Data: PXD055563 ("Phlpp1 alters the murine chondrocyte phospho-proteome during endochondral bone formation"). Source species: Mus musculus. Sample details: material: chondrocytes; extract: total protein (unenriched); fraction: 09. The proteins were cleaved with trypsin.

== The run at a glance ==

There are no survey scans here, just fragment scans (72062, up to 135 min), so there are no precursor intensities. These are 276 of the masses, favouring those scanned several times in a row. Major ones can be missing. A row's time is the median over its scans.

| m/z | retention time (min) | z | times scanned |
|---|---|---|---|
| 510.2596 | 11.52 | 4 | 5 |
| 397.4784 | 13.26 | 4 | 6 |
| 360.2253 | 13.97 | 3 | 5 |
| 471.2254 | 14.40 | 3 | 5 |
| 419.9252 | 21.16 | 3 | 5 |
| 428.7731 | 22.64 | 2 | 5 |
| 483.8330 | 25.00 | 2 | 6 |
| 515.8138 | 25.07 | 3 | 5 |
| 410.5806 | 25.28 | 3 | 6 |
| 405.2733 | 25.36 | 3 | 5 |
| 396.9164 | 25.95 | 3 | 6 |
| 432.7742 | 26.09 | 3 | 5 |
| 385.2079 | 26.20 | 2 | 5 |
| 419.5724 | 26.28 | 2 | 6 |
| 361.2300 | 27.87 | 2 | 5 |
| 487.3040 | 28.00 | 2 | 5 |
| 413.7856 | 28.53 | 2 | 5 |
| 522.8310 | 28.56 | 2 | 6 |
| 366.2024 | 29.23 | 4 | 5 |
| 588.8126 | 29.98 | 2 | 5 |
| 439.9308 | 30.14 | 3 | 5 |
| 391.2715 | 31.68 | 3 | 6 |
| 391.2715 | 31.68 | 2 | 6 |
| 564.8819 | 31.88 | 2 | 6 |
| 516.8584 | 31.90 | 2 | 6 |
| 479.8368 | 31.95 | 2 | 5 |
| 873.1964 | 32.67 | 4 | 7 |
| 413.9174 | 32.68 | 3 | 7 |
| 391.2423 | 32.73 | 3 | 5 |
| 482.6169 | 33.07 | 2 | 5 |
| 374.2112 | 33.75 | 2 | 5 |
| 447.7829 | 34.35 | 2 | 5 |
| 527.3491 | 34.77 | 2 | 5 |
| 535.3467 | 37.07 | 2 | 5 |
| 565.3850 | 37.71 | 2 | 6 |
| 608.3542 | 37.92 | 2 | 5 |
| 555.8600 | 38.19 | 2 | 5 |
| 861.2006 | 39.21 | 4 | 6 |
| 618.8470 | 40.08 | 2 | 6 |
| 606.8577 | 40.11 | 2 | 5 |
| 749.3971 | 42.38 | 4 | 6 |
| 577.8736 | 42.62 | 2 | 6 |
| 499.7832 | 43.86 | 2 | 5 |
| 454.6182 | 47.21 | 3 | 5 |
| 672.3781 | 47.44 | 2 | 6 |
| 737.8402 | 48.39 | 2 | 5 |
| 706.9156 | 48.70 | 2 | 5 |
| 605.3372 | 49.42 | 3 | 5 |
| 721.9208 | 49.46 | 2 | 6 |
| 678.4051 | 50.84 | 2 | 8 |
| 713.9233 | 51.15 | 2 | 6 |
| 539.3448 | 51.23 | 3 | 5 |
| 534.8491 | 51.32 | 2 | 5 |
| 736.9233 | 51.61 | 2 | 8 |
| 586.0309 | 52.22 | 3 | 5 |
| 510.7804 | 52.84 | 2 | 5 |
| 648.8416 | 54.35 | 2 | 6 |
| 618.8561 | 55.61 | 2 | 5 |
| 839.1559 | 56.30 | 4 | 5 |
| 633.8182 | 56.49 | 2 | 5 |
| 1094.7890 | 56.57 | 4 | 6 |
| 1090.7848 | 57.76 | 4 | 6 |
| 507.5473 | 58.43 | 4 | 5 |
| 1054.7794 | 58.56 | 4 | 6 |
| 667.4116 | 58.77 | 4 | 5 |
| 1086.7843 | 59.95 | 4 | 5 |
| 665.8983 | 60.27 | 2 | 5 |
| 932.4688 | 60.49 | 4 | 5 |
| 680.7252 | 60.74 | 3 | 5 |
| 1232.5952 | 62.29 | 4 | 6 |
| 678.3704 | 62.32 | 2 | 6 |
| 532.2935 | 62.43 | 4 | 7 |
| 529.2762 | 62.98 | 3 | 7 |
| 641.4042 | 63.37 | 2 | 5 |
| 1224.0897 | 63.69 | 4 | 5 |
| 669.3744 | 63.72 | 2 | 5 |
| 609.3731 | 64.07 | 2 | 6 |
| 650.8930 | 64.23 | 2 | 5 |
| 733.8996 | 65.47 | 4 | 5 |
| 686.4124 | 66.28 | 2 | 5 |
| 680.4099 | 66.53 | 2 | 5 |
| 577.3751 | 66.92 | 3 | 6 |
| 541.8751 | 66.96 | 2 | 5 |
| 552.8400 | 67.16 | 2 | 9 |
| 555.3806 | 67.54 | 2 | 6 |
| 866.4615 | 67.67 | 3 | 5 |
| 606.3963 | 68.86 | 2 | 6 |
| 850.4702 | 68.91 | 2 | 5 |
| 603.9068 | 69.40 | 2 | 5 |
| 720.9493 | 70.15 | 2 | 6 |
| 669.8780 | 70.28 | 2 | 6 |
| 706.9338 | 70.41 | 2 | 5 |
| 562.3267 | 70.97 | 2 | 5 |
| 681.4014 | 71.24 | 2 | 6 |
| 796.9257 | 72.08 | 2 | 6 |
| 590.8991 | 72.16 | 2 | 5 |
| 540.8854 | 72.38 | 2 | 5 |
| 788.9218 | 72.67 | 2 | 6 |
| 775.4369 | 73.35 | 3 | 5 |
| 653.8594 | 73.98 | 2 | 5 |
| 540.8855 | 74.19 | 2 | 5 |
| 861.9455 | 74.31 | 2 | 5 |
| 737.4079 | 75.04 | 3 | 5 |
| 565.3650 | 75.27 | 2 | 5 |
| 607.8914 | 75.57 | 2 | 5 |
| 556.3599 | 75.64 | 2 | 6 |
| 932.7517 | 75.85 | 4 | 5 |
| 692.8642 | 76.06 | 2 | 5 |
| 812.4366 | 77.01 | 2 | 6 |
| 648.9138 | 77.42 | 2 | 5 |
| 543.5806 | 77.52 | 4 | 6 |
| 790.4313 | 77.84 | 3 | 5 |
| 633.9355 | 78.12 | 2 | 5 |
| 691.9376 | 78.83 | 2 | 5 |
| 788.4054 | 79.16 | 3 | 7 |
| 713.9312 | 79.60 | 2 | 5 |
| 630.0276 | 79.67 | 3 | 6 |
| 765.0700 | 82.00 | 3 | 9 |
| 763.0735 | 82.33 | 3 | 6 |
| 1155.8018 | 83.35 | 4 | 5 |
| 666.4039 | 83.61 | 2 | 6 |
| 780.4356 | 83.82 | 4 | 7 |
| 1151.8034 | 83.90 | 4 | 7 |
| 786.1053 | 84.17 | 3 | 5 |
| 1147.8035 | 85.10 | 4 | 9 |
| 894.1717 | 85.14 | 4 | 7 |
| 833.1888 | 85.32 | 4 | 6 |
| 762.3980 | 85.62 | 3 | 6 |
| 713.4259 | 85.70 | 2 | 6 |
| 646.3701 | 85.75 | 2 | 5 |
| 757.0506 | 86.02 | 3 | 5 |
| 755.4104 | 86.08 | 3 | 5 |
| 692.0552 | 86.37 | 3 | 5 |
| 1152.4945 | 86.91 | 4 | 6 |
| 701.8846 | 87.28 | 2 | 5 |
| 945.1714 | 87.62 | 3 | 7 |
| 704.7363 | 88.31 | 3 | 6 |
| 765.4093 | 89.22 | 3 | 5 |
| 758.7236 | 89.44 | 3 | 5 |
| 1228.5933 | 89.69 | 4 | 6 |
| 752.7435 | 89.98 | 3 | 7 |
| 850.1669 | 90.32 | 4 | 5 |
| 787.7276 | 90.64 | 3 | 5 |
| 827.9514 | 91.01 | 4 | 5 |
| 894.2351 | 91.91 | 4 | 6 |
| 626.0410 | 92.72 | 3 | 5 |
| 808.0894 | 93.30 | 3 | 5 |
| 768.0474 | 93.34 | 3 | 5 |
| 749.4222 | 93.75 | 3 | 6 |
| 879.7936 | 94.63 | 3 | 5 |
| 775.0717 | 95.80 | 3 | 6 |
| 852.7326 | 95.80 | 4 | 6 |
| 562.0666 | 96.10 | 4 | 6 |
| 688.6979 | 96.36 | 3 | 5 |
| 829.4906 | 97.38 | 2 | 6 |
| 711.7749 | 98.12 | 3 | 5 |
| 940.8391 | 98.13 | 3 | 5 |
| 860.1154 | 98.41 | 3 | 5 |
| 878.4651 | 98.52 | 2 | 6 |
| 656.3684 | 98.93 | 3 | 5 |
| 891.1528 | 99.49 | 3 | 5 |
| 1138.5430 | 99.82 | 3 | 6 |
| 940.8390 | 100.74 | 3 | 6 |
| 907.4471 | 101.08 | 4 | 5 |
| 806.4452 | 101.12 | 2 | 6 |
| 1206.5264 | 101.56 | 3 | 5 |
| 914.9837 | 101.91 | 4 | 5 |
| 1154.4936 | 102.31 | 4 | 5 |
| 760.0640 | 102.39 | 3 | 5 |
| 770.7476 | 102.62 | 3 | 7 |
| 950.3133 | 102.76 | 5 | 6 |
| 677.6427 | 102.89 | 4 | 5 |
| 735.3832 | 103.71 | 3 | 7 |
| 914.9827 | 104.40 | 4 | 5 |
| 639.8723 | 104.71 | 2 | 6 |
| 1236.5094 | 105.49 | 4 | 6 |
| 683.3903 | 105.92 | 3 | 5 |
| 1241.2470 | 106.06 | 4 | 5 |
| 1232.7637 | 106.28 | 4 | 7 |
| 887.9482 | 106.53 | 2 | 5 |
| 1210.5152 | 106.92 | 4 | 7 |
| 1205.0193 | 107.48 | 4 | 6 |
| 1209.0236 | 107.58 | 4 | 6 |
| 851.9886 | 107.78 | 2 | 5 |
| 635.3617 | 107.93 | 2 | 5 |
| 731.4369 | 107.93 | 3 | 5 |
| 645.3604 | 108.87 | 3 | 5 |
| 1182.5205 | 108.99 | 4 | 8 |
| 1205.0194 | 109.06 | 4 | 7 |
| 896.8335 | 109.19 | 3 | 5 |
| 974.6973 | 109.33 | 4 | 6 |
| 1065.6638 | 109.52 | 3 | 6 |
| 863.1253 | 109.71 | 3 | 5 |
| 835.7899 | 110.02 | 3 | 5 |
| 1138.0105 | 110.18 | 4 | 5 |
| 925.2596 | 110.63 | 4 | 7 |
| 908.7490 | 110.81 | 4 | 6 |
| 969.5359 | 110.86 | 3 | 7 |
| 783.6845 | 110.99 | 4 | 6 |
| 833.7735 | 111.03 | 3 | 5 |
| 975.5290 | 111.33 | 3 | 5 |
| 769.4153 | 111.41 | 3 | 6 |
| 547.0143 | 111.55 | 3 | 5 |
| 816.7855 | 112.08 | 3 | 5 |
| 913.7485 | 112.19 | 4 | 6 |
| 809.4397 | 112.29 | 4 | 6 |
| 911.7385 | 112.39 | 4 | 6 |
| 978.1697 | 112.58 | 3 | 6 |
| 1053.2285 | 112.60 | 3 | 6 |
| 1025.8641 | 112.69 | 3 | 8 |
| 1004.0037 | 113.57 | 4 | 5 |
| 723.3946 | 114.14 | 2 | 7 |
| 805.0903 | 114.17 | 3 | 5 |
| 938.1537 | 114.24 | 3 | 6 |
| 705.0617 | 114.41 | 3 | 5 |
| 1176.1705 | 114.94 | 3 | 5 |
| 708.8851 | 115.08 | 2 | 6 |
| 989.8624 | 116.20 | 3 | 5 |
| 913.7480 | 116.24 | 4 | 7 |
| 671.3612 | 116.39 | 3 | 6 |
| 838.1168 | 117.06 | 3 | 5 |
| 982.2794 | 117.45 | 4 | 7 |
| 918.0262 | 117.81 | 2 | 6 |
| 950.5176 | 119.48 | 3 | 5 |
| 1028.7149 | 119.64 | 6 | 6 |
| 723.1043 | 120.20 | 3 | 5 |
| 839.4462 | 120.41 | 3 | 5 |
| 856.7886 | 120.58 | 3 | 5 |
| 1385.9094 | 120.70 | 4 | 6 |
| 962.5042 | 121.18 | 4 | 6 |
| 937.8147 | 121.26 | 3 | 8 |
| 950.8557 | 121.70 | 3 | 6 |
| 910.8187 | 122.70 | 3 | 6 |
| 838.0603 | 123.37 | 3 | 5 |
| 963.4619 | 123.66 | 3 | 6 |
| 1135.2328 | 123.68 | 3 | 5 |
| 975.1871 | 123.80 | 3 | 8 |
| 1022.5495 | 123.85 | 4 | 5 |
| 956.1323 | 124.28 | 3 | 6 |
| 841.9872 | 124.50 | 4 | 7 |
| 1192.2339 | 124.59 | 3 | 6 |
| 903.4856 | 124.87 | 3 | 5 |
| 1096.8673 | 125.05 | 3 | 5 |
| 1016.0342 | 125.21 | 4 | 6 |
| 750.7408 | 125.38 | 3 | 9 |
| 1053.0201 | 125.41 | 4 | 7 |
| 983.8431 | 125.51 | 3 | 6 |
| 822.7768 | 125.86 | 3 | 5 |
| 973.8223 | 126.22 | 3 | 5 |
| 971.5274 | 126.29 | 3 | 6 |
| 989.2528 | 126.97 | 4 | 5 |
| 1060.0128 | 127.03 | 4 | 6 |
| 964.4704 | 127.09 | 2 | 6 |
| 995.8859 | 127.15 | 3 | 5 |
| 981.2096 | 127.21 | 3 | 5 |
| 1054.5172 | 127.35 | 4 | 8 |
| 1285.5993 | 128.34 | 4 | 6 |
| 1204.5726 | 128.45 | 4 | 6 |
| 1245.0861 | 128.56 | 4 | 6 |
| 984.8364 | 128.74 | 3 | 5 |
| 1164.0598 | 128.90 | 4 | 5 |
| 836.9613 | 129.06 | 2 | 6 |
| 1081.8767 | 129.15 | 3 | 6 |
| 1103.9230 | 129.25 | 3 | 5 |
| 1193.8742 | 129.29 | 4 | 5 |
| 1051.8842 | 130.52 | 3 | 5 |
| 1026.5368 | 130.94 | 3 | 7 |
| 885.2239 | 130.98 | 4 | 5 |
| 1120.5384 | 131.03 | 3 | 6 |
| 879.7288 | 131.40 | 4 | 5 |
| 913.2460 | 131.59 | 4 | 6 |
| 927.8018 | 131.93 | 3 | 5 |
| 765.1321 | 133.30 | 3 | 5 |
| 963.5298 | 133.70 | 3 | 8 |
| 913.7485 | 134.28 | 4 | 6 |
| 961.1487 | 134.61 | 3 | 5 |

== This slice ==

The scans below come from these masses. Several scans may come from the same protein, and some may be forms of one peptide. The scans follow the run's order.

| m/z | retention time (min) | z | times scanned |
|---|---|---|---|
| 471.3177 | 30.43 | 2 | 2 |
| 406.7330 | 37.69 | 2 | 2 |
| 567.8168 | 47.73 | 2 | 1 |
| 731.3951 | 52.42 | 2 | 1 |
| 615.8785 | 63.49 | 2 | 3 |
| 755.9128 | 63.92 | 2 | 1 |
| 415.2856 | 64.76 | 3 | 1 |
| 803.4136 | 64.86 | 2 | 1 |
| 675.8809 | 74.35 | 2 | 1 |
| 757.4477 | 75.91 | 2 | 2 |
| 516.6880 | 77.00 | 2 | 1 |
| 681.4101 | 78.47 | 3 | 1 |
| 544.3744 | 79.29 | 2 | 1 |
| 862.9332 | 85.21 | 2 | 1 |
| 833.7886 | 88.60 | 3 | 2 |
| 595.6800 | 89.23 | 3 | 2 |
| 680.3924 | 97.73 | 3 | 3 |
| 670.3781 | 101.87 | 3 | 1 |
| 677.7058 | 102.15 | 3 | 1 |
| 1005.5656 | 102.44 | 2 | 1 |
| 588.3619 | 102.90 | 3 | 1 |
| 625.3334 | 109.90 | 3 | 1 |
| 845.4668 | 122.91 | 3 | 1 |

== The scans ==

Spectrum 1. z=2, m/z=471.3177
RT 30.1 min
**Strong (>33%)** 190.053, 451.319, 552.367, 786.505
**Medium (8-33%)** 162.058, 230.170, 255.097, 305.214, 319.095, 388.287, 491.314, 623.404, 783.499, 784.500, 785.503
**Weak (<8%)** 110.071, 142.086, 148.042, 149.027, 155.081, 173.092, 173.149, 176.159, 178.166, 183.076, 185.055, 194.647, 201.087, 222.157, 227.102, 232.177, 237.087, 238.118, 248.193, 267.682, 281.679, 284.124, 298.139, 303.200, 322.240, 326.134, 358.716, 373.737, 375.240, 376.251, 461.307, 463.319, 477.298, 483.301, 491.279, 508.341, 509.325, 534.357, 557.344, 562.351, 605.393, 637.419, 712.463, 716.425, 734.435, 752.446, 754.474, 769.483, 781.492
Best hit: unknown

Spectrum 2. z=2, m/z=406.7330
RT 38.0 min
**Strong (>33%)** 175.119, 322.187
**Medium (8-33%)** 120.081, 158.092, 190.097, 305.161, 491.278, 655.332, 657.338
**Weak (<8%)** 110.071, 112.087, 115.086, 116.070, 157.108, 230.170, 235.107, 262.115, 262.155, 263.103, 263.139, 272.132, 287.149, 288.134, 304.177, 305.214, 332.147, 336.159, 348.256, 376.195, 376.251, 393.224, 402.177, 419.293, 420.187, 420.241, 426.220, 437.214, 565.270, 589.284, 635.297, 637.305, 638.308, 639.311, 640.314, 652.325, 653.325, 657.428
Best hit: no peptide assigned

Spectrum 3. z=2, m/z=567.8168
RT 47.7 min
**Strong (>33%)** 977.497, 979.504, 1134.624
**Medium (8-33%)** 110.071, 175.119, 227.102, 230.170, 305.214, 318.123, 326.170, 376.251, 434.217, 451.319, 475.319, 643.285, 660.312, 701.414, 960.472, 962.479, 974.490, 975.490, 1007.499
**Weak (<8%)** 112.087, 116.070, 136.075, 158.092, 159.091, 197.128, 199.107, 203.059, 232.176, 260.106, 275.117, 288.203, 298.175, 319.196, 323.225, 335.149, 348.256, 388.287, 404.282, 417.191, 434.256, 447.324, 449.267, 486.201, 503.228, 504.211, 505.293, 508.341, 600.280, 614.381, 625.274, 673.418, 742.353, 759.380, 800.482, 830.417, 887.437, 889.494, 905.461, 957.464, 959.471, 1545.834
Best hit: (tmtpro)-AVPEVC(cam)R
Match probability: 99%
Annotated peaks: {"112.09": "Imm-R-NH3", "158.09": "y1-NH3", "175.12": "y1", "305.21": "cleaved tag", "318.12": "y2-NH3", "326.17": "int(VPE)", "335.15": "y2", "348.26": "a1", "376.25": "b1", "417.19": "y3-NH3", "434.22": "y3", "447.32": "a2", "475.32": "b2", "486.20": "int(PEVC(cam))", "643.29": "y5-NH3", "660.31": "y5", "673.42": "a4", "701.41": "b4", "742.35": "y6-NH3", "759.38": "y6", "800.48": "b5", "1134.62": "precursor"}

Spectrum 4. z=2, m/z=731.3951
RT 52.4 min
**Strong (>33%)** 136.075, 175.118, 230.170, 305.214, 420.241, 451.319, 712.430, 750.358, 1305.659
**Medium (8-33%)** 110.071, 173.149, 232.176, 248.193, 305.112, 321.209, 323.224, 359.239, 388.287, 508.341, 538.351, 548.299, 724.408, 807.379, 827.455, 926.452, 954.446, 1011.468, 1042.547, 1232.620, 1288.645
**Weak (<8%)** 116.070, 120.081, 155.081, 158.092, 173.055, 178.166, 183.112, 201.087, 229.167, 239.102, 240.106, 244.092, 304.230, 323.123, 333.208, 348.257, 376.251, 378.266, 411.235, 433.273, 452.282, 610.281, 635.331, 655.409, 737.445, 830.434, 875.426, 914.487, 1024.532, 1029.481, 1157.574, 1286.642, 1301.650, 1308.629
Best hit: (tmtpro)-DQSDGFGK(tmtpro)
Match probability: 99%
Annotated peaks: {"120.08": "Imm-F", "305.21": "cleaved tag", "420.24": "b1", "451.32": "y1", "508.34": "y2", "548.30": "b2", "635.33": "b3", "655.41": "y3", "712.43": "y4", "750.36": "b4", "807.38": "b5", "827.46": "y5", "914.49": "y6", "926.45": "a6", "954.45": "b6", "1011.47": "b7", "1024.53": "y7-H2O", "1042.55": "y7"}

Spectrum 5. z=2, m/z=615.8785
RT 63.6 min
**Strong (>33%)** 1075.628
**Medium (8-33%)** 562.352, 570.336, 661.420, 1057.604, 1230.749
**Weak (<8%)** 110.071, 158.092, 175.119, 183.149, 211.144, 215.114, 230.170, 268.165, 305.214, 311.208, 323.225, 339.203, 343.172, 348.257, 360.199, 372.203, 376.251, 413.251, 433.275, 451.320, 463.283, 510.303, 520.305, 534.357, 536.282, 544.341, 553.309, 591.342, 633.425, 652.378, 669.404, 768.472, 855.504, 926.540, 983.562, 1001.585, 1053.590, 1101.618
Best hit: (tmtpro)-ASVVPLGAGR
Match probability: 99%
Annotated peaks: {"158.09": "y1-NH3", "175.12": "y1", "215.11": "y2-NH3", "268.17": "int(PLG)", "305.21": "cleaved tag", "339.20": "int(PLGA)", "343.17": "y4-NH3", "348.26": "a1", "360.20": "y4", "376.25": "b1", "463.28": "b2", "534.36": "a3", "544.34": "b3-H2O", "553.31": "y6-NH3", "562.35": "b3", "570.34": "y6", "633.43": "a4", "652.38": "y7-NH3", "661.42": "b4", "669.40": "y7", "768.47": "y8", "855.50": "y9", "1230.75": "precursor"}

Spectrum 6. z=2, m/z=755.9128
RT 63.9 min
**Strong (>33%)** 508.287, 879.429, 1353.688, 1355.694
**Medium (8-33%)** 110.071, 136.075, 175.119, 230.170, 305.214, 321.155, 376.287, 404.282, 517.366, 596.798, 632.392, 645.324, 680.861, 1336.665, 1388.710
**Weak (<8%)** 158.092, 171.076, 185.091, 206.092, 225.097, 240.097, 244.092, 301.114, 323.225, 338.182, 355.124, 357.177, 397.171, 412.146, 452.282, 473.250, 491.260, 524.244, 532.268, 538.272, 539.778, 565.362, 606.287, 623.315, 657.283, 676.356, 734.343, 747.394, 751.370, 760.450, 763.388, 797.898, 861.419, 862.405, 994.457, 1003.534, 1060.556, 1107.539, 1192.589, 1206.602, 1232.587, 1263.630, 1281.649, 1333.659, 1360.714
Best hit: (tmtpro)-VIDQQN(deam)GLYR
Match probability: 99%
Annotated peaks: {"136.08": "Imm-Y", "158.09": "y1-NH3", "175.12": "y1", "244.09": "int(DQ)", "301.11": "int(QN(deam)G)", "305.21": "cleaved tag", "321.16": "y2-NH3", "338.18": "y2", "357.18": "int(IDQ)", "376.29": "a1", "404.28": "b1", "491.26": "y4-NH3", "508.29": "y4", "517.37": "b2", "606.29": "y5-NH3", "623.32": "y5", "632.39": "b3", "734.34": "y6-NH3", "747.39": "precursor-NH3²⁺", "751.37": "y6", "760.45": "b4", "862.41": "y7-NH3", "879.43": "y7", "994.46": "y8", "1003.53": "b6", "1060.56": "b7", "1107.54": "y9"}

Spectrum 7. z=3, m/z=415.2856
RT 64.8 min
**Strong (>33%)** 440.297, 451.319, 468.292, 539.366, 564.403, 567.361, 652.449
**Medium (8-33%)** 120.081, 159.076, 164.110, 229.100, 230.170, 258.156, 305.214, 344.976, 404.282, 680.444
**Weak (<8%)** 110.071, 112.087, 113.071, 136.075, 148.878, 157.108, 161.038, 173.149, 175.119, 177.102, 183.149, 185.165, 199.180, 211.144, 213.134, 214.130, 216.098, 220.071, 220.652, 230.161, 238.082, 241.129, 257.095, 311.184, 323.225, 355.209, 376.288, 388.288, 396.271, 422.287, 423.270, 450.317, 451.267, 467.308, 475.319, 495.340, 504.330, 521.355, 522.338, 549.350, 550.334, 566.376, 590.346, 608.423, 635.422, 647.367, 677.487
Best hit: RTPIVIIK(tmtpro)
Match probability: 99%
Annotated peaks: {"112.09": "Imm-R-NH3", "183.15": "int(PI-CO)", "211.14": "int(PI)", "230.16": "a2", "241.13": "b2-NH3", "258.16": "b2", "305.21": "cleaved tag", "355.21": "b3", "440.30": "a4", "451.27": "b4-NH3", "451.32": "y1", "468.29": "b4", "539.37": "a5", "549.35": "b5-H2O", "550.33": "b5-NH3", "564.40": "y2", "567.36": "b5", "652.45": "a6", "677.49": "y3", "680.44": "b6"}

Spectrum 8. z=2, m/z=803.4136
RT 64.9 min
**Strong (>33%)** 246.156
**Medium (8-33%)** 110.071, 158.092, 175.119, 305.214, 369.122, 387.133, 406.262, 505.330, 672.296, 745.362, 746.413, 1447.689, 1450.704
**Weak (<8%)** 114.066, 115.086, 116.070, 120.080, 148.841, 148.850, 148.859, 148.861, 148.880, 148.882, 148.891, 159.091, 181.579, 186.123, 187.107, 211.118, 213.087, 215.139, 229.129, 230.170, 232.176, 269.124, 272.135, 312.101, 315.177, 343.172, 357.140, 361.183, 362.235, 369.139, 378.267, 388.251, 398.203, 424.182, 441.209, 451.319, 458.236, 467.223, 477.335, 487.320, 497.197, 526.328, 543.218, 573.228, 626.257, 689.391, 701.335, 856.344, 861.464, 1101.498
Best hit: (tmtpro)-TVPGSDWTPN(deam)AR
Match probability: 99%
Annotated peaks: {"158.09": "y1-NH3", "159.09": "Imm-W", "175.12": "y1", "213.09": "int(PN(deam))", "229.13": "y2-NH3", "246.16": "y2", "305.21": "cleaved tag", "343.17": "y3-H2O", "357.14": "int(PGSD)", "361.18": "y3", "378.27": "a1", "406.26": "b1", "441.21": "y4-NH3", "458.24": "y4", "477.34": "a2", "487.32": "b2-H2O", "505.33": "b2", "543.22": "int(PGSDW)", "745.36": "y6", "861.46": "b6", "1101.50": "y10"}

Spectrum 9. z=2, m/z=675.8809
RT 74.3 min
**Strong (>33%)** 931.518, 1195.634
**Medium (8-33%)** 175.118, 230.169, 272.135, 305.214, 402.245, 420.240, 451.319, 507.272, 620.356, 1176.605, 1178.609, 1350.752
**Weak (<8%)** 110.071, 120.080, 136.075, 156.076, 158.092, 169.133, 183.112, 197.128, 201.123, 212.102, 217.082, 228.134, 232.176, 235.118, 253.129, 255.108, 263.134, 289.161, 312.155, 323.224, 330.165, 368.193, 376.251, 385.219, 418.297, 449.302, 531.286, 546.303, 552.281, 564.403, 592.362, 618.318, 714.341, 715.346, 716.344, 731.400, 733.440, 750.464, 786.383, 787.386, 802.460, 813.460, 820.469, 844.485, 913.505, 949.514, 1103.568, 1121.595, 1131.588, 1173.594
Best hit: (tmtpro)-DSIISEINR
Match probability: 99%
Annotated peaks: {"158.09": "y1-NH3", "175.12": "y1", "272.14": "y2-NH3", "289.16": "y2", "305.21": "cleaved tag", "312.16": "int(ISE-H2O)", "330.17": "int(ISE)", "385.22": "y3-NH3", "402.25": "y3", "420.24": "b1", "507.27": "b2", "531.29": "y4", "592.36": "a3", "618.32": "y5", "620.36": "b3", "731.40": "y6", "733.44": "b4", "802.46": "b5-H2O", "820.47": "b5", "844.49": "y7", "913.51": "y8-H2O", "931.52": "y8", "949.51": "b6", "1350.75": "precursor"}

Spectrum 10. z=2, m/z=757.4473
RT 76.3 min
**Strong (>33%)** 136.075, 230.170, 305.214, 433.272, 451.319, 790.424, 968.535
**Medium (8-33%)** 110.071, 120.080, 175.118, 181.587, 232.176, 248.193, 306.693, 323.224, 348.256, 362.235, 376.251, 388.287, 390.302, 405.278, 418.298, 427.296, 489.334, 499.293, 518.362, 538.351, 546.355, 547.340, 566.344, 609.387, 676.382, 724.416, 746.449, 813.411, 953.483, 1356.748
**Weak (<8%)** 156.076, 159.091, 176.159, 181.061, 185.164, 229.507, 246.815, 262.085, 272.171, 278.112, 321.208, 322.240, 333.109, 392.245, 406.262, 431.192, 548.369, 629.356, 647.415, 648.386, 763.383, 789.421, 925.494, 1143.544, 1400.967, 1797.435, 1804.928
Best hit: (tmtpro)-QIPFDASK(tmtpro)
Match probability: 98%
Annotated peaks: {"120.08": "Imm-F", "305.21": "cleaved tag", "405.28": "a1", "431.19": "int(PFDA)", "433.27": "b1", "451.32": "y1", "518.36": "a2", "538.35": "y2", "546.36": "b2", "609.39": "y3", "724.42": "y4", "968.54": "y6"}

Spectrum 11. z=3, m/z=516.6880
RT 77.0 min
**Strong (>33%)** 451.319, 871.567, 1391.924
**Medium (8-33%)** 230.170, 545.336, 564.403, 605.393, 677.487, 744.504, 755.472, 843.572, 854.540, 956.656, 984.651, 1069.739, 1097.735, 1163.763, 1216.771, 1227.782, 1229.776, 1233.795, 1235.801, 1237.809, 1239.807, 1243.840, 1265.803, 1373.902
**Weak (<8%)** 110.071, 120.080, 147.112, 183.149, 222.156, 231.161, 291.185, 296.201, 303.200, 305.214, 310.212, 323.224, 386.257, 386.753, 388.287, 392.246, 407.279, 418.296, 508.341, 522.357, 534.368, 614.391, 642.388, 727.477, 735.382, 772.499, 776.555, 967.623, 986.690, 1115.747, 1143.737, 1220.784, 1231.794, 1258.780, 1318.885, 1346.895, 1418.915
Relative to scan 7, this peptide measures about 304.21 Da heavier. Recurring here: that scan's y1, y2 and y3. Shifted by that mass: scan 7's b4 to 772.50, b5 to 871.57, b6 to 984.65.
Best hit: (tmtpro)-RTPIVIIK(tmtpro)
Match probability: 99%
Annotated peaks: {"231.16": "b1²⁺", "305.21": "cleaved tag", "310.21": "int(PIV)", "386.75": "b4²⁺", "451.32": "y1", "534.37": "a2", "545.34": "b2-NH3", "564.40": "y2", "642.39": "b3-NH3", "677.49": "y3", "744.50": "a4", "755.47": "b4-NH3", "772.50": "b4", "776.56": "y4", "843.57": "a5", "854.54": "b5-NH3", "871.57": "b5", "956.66": "a6", "967.62": "b6-NH3", "984.65": "b6", "986.69": "y6", "1069.74": "a7", "1097.74": "b7"}

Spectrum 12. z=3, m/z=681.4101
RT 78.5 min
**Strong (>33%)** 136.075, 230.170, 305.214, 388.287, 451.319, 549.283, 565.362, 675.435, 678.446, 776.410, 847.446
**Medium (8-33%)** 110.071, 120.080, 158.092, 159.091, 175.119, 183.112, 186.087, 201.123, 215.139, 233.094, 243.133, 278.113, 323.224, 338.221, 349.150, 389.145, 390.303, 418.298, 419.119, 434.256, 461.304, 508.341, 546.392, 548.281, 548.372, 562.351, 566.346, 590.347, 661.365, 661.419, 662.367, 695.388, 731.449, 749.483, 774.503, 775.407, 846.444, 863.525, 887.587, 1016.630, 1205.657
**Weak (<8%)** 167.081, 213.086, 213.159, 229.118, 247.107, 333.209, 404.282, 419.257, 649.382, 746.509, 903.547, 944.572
Best hit: LK(tmtpro)EVLEYNALGGK(tmtpro)
Match probability: 99%
Annotated peaks: {"136.08": "Imm-Y", "305.21": "cleaved tag", "338.22": "b3²⁺", "349.15": "int(YNA)", "451.32": "y1", "508.34": "y2", "546.39": "b2", "565.36": "y3", "590.35": "b7²⁺", "661.42": "y4-NH3", "675.44": "b3", "678.45": "y4", "746.51": "a4", "749.48": "y5", "774.50": "b4", "863.53": "y6", "887.59": "b5", "1016.63": "b6"}

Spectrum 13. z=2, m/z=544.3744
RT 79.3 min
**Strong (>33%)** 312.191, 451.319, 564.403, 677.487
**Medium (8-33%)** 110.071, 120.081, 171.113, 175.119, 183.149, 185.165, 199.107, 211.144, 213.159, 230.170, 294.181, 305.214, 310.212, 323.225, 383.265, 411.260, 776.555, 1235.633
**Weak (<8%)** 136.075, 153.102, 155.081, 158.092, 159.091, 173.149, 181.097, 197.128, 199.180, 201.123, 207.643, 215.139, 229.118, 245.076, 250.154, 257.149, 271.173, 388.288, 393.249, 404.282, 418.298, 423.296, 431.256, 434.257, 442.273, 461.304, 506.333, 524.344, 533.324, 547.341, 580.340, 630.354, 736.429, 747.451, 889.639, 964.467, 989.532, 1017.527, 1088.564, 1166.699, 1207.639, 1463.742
Against scan 7, the neutral mass is about 156.10 Da lighter. Shared peaks include scan 7's y1, y2 and y3. Shifted by that mass: scan 7's b3 to 199.11 (b2 here), b4 to 312.19 (b3 here), b5 to 411.26 (b4 here), b6 to 524.34 (b5 here).
Best hit: TPIVIIK(tmtpro)
Match probability: 98%
Annotated peaks: {"171.11": "a2", "181.10": "b2-H2O", "183.15": "int(PI-CO)", "185.17": "int(IV-CO)", "199.11": "b2", "211.14": "int(PI)", "213.16": "int(IV)", "294.18": "b3-H2O", "305.21": "cleaved tag", "310.21": "int(PIV)", "312.19": "b3", "383.27": "a4", "393.25": "b4-H2O", "411.26": "b4", "423.30": "int(PIVI)", "451.32": "y1", "506.33": "b5-H2O", "524.34": "b5", "564.40": "y2", "677.49": "y3", "776.56": "y4", "889.64": "y5"}

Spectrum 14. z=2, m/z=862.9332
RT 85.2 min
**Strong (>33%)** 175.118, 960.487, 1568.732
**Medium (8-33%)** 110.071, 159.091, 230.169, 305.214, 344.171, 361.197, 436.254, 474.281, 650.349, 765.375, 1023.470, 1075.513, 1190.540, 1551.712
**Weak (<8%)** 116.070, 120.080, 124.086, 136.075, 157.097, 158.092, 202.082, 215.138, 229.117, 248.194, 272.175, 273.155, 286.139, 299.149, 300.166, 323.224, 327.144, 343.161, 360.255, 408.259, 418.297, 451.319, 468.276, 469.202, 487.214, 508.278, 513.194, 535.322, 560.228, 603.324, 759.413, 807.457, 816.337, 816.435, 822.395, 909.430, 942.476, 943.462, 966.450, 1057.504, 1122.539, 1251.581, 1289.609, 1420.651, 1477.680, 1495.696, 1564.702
Best hit: (tmtpro)-MVDDGSGGVEIWR
Match probability: 99%
Annotated peaks: {"157.10": "int(GV)", "158.09": "y1-NH3", "159.09": "Imm-W", "175.12": "y1", "202.08": "int(GSG)", "229.12": "int(VE)", "286.14": "int(GVE)", "305.21": "cleaved tag", "343.16": "int(GGVE)", "344.17": "y2-NH3", "361.20": "y2", "408.26": "a1", "436.25": "b1", "474.28": "y3", "535.32": "b2", "603.32": "y4", "650.35": "b3", "759.41": "y6", "765.38": "b4", "816.44": "y7", "822.40": "b5", "909.43": "b6", "942.48": "y9-H2O", "943.46": "y9-NH3", "960.49": "y9", "966.45": "b7", "1023.47": "b8", "1057.50": "y10-H2O", "1075.51": "y10", "1122.54": "b9", "1190.54": "y11", "1251.58": "b10", "1289.61": "y12"}

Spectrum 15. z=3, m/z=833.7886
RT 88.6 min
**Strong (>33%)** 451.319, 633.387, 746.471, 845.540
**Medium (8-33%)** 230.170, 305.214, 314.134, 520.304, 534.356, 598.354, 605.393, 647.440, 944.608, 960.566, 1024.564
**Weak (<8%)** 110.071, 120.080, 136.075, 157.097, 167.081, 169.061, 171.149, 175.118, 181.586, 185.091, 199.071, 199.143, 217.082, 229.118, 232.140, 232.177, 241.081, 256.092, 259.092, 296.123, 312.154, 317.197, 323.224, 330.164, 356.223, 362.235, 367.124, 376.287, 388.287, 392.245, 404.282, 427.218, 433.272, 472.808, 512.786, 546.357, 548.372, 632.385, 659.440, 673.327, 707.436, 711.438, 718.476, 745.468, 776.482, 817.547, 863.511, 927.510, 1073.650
Best hit: (tmtpro)-SQLIVVEEGSEPSELM(ox)K(tmtpro)
Match probability: 99%
Annotated peaks: {"157.10": "int(PS-CO)", "167.08": "int(PS-H2O)", "171.15": "int(VV-CO)", "185.09": "int(PS)", "199.07": "int(SE-H2O)", "199.14": "int(VV)", "217.08": "int(SE)", "229.12": "int(VE)", "241.08": "int(EE-H2O)", "259.09": "int(EE)", "296.12": "int(SEP-H2O)", "305.21": "cleaved tag", "312.15": "int(SEL-H2O)", "314.13": "int(SEP)", "330.16": "int(SEL)", "356.22": "y3²⁺", "392.25": "b1", "427.22": "int(PSEL)", "451.32": "y1", "512.79": "y6²⁺", "520.30": "b2", "534.36": "y2-CH4SO", "598.35": "y2", "605.39": "a3", "633.39": "b3", "647.44": "y3-CH4SO", "711.44": "y3", "718.48": "a4", "746.47": "b4", "776.48": "y4-CH4SO", "817.55": "a5", "845.54": "b5", "863.51": "y5-CH4SO", "927.51": "y5", "944.61": "b6", "960.57": "y6-CH4SO", "1024.56": "y6", "1073.65": "b7"}

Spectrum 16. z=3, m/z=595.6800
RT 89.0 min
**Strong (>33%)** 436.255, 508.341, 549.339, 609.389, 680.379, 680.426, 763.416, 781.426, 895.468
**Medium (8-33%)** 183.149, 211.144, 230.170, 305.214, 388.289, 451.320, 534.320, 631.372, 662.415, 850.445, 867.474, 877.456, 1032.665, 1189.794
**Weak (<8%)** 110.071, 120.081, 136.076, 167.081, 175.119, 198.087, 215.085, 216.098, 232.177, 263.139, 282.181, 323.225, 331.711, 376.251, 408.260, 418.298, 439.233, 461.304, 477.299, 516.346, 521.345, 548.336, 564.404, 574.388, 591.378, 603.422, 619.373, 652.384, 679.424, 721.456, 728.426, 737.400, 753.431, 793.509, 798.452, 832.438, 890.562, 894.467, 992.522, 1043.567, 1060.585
Best hit: (tmtpro)-MIMTNPIATGK(tmtpro)
Match probability: 99%
Annotated peaks: {"183.15": "int(PI-CO)", "198.09": "int(TN-H2O)", "211.14": "int(PI)", "216.10": "int(TN)", "282.18": "int(PIA)", "305.21": "cleaved tag", "331.71": "y4-H2O²⁺", "408.26": "a1", "436.26": "b1", "451.32": "y1", "508.34": "y2", "521.35": "a2", "549.34": "b2", "591.38": "y3-H2O", "609.39": "y3", "652.38": "a3", "662.42": "y4-H2O", "680.38": "b3", "680.43": "y4", "753.43": "a4", "763.42": "b4-H2O", "781.43": "b4", "793.51": "y5", "867.47": "a5", "877.46": "b5-H2O", "890.56": "y6", "895.47": "b5", "992.52": "b6"}

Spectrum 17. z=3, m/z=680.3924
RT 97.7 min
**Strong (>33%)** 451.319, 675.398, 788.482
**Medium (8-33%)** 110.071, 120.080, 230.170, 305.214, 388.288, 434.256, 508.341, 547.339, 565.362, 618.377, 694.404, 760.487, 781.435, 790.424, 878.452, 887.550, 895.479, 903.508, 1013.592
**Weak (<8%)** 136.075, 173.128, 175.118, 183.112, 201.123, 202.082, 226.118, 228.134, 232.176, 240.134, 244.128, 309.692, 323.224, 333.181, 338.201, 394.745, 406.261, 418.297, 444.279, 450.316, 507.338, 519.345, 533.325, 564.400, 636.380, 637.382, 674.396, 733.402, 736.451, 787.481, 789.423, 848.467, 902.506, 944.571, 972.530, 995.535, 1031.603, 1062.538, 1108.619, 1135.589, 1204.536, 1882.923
Best hit: (tmtpro)-ELAGIVGSLNSENK(tmtpro)
Match probability: 99%
Annotated peaks: {"173.13": "int(SL-CO)", "183.11": "int(SL-H2O)", "201.12": "int(SL)", "202.08": "int(NS)", "226.12": "int(VGS-H2O)", "228.13": "int(LN)", "244.13": "int(VGS)", "305.21": "cleaved tag", "406.26": "a1", "434.26": "b1", "451.32": "y1", "519.35": "a2", "547.34": "b2", "565.36": "y2", "618.38": "b3", "675.40": "b4", "694.40": "y3", "760.49": "a5", "781.44": "y4", "788.48": "b5", "878.45": "y5-NH3", "887.55": "b6", "895.48": "y5", "944.57": "b7", "1013.59": "b8-H2O", "1031.60": "b8", "1135.59": "y8-NH3"}
Likely co-fragmented peptide: (tmtpro)-EIADGLC(cam)LEVEGK(tmtpro) (3+, m/z 681.04): y2 508.34, y3 637.38, b4 733.40, y4 736.45, b5 790.42, b6 903.51

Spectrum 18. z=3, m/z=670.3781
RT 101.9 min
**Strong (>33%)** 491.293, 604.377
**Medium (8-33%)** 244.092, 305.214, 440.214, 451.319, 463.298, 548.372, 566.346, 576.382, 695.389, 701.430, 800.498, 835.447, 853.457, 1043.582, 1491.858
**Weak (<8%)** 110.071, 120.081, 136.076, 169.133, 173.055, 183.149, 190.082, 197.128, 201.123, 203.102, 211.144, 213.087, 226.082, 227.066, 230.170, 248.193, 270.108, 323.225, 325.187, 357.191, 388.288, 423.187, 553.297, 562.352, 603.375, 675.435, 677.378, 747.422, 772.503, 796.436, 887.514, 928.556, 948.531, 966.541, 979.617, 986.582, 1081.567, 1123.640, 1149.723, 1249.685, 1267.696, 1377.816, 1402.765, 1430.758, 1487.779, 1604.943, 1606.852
Best hit: (tmtpro)-WLPVQDLGTEDK(tmtpro)
Match probability: 99%
Annotated peaks: {"169.13": "int(PV-CO)", "183.15": "int(LP-CO)", "197.13": "int(PV)", "211.14": "int(LP)", "244.09": "int(QD)", "305.21": "cleaved tag", "325.19": "int(PVQ)", "440.21": "int(PVQD)", "451.32": "y1", "463.30": "a1", "491.29": "b1", "553.30": "int(PVQDL)", "566.35": "y2", "576.38": "a2", "604.38": "b2", "677.38": "y3-H2O", "695.39": "y3", "701.43": "b3", "772.50": "a4", "796.44": "y4", "800.50": "b4", "835.45": "y5-H2O", "853.46": "y5", "928.56": "b5", "948.53": "y6-H2O", "966.54": "y6", "1043.58": "b6", "1081.57": "y7"}

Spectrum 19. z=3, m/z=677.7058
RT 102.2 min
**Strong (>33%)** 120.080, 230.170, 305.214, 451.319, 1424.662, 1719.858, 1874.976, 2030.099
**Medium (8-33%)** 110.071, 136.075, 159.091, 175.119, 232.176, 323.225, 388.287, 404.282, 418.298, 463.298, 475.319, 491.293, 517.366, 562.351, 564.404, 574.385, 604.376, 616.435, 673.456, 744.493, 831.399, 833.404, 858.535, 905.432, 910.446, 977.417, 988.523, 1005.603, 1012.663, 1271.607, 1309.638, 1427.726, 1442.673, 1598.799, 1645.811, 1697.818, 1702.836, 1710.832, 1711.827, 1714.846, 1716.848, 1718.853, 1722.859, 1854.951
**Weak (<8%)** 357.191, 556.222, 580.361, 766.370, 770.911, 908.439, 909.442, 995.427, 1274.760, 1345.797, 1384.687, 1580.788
Best hit: unidentified

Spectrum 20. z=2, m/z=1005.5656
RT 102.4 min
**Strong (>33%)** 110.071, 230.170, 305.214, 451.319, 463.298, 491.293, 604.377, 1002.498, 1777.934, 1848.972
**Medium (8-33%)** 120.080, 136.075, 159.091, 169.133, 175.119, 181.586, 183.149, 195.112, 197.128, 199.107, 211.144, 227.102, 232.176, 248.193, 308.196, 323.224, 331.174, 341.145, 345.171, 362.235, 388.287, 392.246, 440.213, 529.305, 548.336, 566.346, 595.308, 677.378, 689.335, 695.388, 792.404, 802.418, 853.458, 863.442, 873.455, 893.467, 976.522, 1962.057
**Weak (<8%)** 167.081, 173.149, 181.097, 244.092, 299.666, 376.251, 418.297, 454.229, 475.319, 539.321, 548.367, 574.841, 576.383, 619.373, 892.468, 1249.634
Best hit: (tmtpro)-WLPVQDLGTEDK(tmtpro) via the M+1 peak
Match probability: 99%
Annotated peaks: {"159.09": "Imm-W", "305.21": "cleaved tag", "440.21": "int(PVQD)", "451.32": "y1", "463.30": "a1", "491.29": "b1", "548.34": "y2-H2O", "566.35": "y2", "576.38": "a2", "604.38": "b2", "677.38": "y3-H2O", "695.39": "y3", "853.46": "y5"}

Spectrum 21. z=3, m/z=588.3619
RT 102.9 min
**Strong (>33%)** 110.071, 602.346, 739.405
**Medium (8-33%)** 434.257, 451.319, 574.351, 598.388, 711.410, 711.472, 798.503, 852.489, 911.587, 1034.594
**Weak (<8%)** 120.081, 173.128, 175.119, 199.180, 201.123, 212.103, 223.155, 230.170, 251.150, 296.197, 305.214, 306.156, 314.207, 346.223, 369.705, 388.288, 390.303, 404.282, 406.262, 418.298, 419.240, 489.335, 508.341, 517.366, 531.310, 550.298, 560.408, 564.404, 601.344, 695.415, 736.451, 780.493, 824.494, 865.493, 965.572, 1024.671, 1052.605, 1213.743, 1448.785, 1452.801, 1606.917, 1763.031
Best hit: (tmtpro)-EPAHLLSLFK(tmtpro)
Match probability: 99%
Annotated peaks: {"110.07": "Imm-H", "120.08": "Imm-F", "173.13": "int(LS-CO)", "201.12": "int(LS)", "223.16": "int(HL-CO)", "251.15": "int(HL)", "296.20": "int(LLS-H2O)", "305.21": "cleaved tag", "306.16": "int(PAH)", "314.21": "int(LLS)", "406.26": "a1", "419.24": "int(PAHL)", "434.26": "b1", "451.32": "y1", "531.31": "b2", "574.35": "a3", "598.39": "y2", "602.35": "b3", "711.41": "a4", "711.47": "y3", "739.41": "b4", "780.49": "y4-H2O", "798.50": "y4", "824.49": "a5", "852.49": "b5", "911.59": "y5", "965.57": "b6", "1024.67": "y6", "1034.59": "b7-H2O", "1052.61": "b7"}

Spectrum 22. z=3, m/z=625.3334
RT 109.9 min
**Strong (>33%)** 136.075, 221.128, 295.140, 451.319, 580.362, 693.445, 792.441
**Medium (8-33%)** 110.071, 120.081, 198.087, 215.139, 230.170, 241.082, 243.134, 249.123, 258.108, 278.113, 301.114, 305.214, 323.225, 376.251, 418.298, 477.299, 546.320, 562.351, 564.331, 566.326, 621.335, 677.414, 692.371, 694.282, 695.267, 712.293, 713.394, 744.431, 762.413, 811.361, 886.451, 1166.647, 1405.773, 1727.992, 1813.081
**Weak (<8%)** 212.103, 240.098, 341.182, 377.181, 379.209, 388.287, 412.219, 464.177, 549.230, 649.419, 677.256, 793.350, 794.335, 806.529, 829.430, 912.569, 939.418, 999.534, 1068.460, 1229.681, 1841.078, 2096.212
Best hit: TFGENYVQELLEK(tmtpro)
Match probability: 99%
Annotated peaks: {"120.08": "Imm-F", "136.08": "Imm-Y", "215.14": "int(EL-CO)", "221.13": "a2", "240.10": "int(QE-H2O)", "243.13": "int(EL)", "249.12": "b2", "258.11": "int(QE)", "278.11": "int(NY)", "301.11": "int(GEN)", "305.21": "cleaved tag", "377.18": "int(NYV)", "451.32": "y1", "464.18": "int(GENY)", "549.23": "b5", "562.35": "y2-H2O", "580.36": "y2", "693.45": "y3", "694.28": "b6-H2O", "695.27": "b6-NH3", "712.29": "b6", "793.35": "b7-H2O", "794.34": "b7-NH3", "806.53": "y4", "811.36": "b7", "939.42": "b8", "1068.46": "b9"}

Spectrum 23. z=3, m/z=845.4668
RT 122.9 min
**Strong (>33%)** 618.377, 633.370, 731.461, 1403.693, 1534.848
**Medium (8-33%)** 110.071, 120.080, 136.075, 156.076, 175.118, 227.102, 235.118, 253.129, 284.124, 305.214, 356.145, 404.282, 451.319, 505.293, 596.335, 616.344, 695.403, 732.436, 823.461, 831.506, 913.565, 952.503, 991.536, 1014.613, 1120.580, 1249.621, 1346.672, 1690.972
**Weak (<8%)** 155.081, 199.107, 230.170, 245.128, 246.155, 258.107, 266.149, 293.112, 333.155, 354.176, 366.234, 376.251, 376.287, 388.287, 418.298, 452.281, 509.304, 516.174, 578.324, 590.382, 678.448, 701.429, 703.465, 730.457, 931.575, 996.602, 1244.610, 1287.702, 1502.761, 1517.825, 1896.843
Best hit: (tmtpro)-AELLISTVGPEEC(cam)VVPFLTR
Match probability: 99%
Annotated peaks: {"120.08": "Imm-F", "155.08": "int(GP)", "175.12": "y1", "199.11": "int(PE-CO)", "227.10": "int(PE)", "245.13": "int(PF)", "284.12": "int(GPE)", "305.21": "cleaved tag", "356.15": "int(PEE)", "376.25": "b1", "505.29": "b2", "516.17": "int(PEEC(cam))", "590.38": "a3", "616.34": "y5-NH3", "618.38": "b3", "633.37": "y5", "703.47": "a4", "731.46": "b4", "732.44": "y6", "831.51": "y7", "913.57": "b6-H2O", "931.58": "b6", "991.54": "y8", "1014.61": "b7-H2O", "1120.58": "y9", "1249.62": "y10", "1346.67": "y11", "1403.69": "y12", "1502.76": "y13"}

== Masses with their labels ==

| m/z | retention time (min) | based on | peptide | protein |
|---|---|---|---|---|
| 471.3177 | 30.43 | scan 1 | unknown | - |
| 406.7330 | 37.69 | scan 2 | unknown | - |
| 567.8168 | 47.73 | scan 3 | (tmtpro)-AVPEVC(cam)R | RO60 |
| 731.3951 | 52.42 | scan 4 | (tmtpro)-DQSDGFGK(tmtpro) | Scin |
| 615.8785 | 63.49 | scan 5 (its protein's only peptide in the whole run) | (tmtpro)-ASVVPLGAGR | Ebp (rests on one peptide) |
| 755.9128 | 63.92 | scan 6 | (tmtpro)-VIDQQN(deam)GLYR | Rpa1 |
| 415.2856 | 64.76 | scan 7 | RTPIVIIK(tmtpro) | Scin |
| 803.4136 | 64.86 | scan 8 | (tmtpro)-TVPGSDWTPN(deam)AR | Mars1 |
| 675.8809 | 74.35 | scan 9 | (tmtpro)-DSIISEINR | Emilin1 |
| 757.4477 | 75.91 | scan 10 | (tmtpro)-QIPFDASK(tmtpro) | Scin |
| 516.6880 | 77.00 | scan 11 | (tmtpro)-RTPIVIIK(tmtpro) | Scin |
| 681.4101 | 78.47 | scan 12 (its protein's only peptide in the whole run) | LK(tmtpro)EVLEYNALGGK(tmtpro) | Fdps (rests on one peptide) |
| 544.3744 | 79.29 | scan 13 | TPIVIIK(tmtpro) | Scin |
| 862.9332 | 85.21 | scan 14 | (tmtpro)-MVDDGSGGVEIWR | Scin |
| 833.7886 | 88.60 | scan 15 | (tmtpro)-SQLIVVEEGSEPSELM(ox)K(tmtpro) | Scin |
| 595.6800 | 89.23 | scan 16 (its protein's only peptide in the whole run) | (tmtpro)-MIMTNPIATGK(tmtpro) | Lmcd1 (rests on one peptide) |
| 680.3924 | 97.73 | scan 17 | (tmtpro)-ELAGIVGSLNSENK(tmtpro) | Thumpd1 |
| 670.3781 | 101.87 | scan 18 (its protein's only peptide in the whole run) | (tmtpro)-WLPVQDLGTEDK(tmtpro) | Spcs1 (rests on one peptide) |
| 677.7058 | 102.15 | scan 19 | unknown | - |
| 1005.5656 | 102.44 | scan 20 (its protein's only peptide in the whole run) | (tmtpro)-WLPVQDLGTEDK(tmtpro) via the M+1 peak | Spcs1 (rests on one peptide) |
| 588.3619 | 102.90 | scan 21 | (tmtpro)-EPAHLLSLFK(tmtpro) | Scin |
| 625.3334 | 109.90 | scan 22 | TFGENYVQELLEK(tmtpro) | Plpbp |
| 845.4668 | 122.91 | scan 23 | (tmtpro)-AELLISTVGPEEC(cam)VVPFLTR | Mars1 |

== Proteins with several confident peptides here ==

- Scans 4, 7, 10, 11, 13, 14, 15 and 21: 7 peptides of Scinderin (Scin, Q60604). These scans cover residues 206-222, 351-358, 370-377, 390-402, 478-487 and 688-695 of its 715 residues.
- Scans 8 and 23: 2 peptides of Methionine--tRNA ligase, cytoplasmic (Mars1, Q68FL6). These scans cover residues 26-45 and 470-481 of its 902 residues.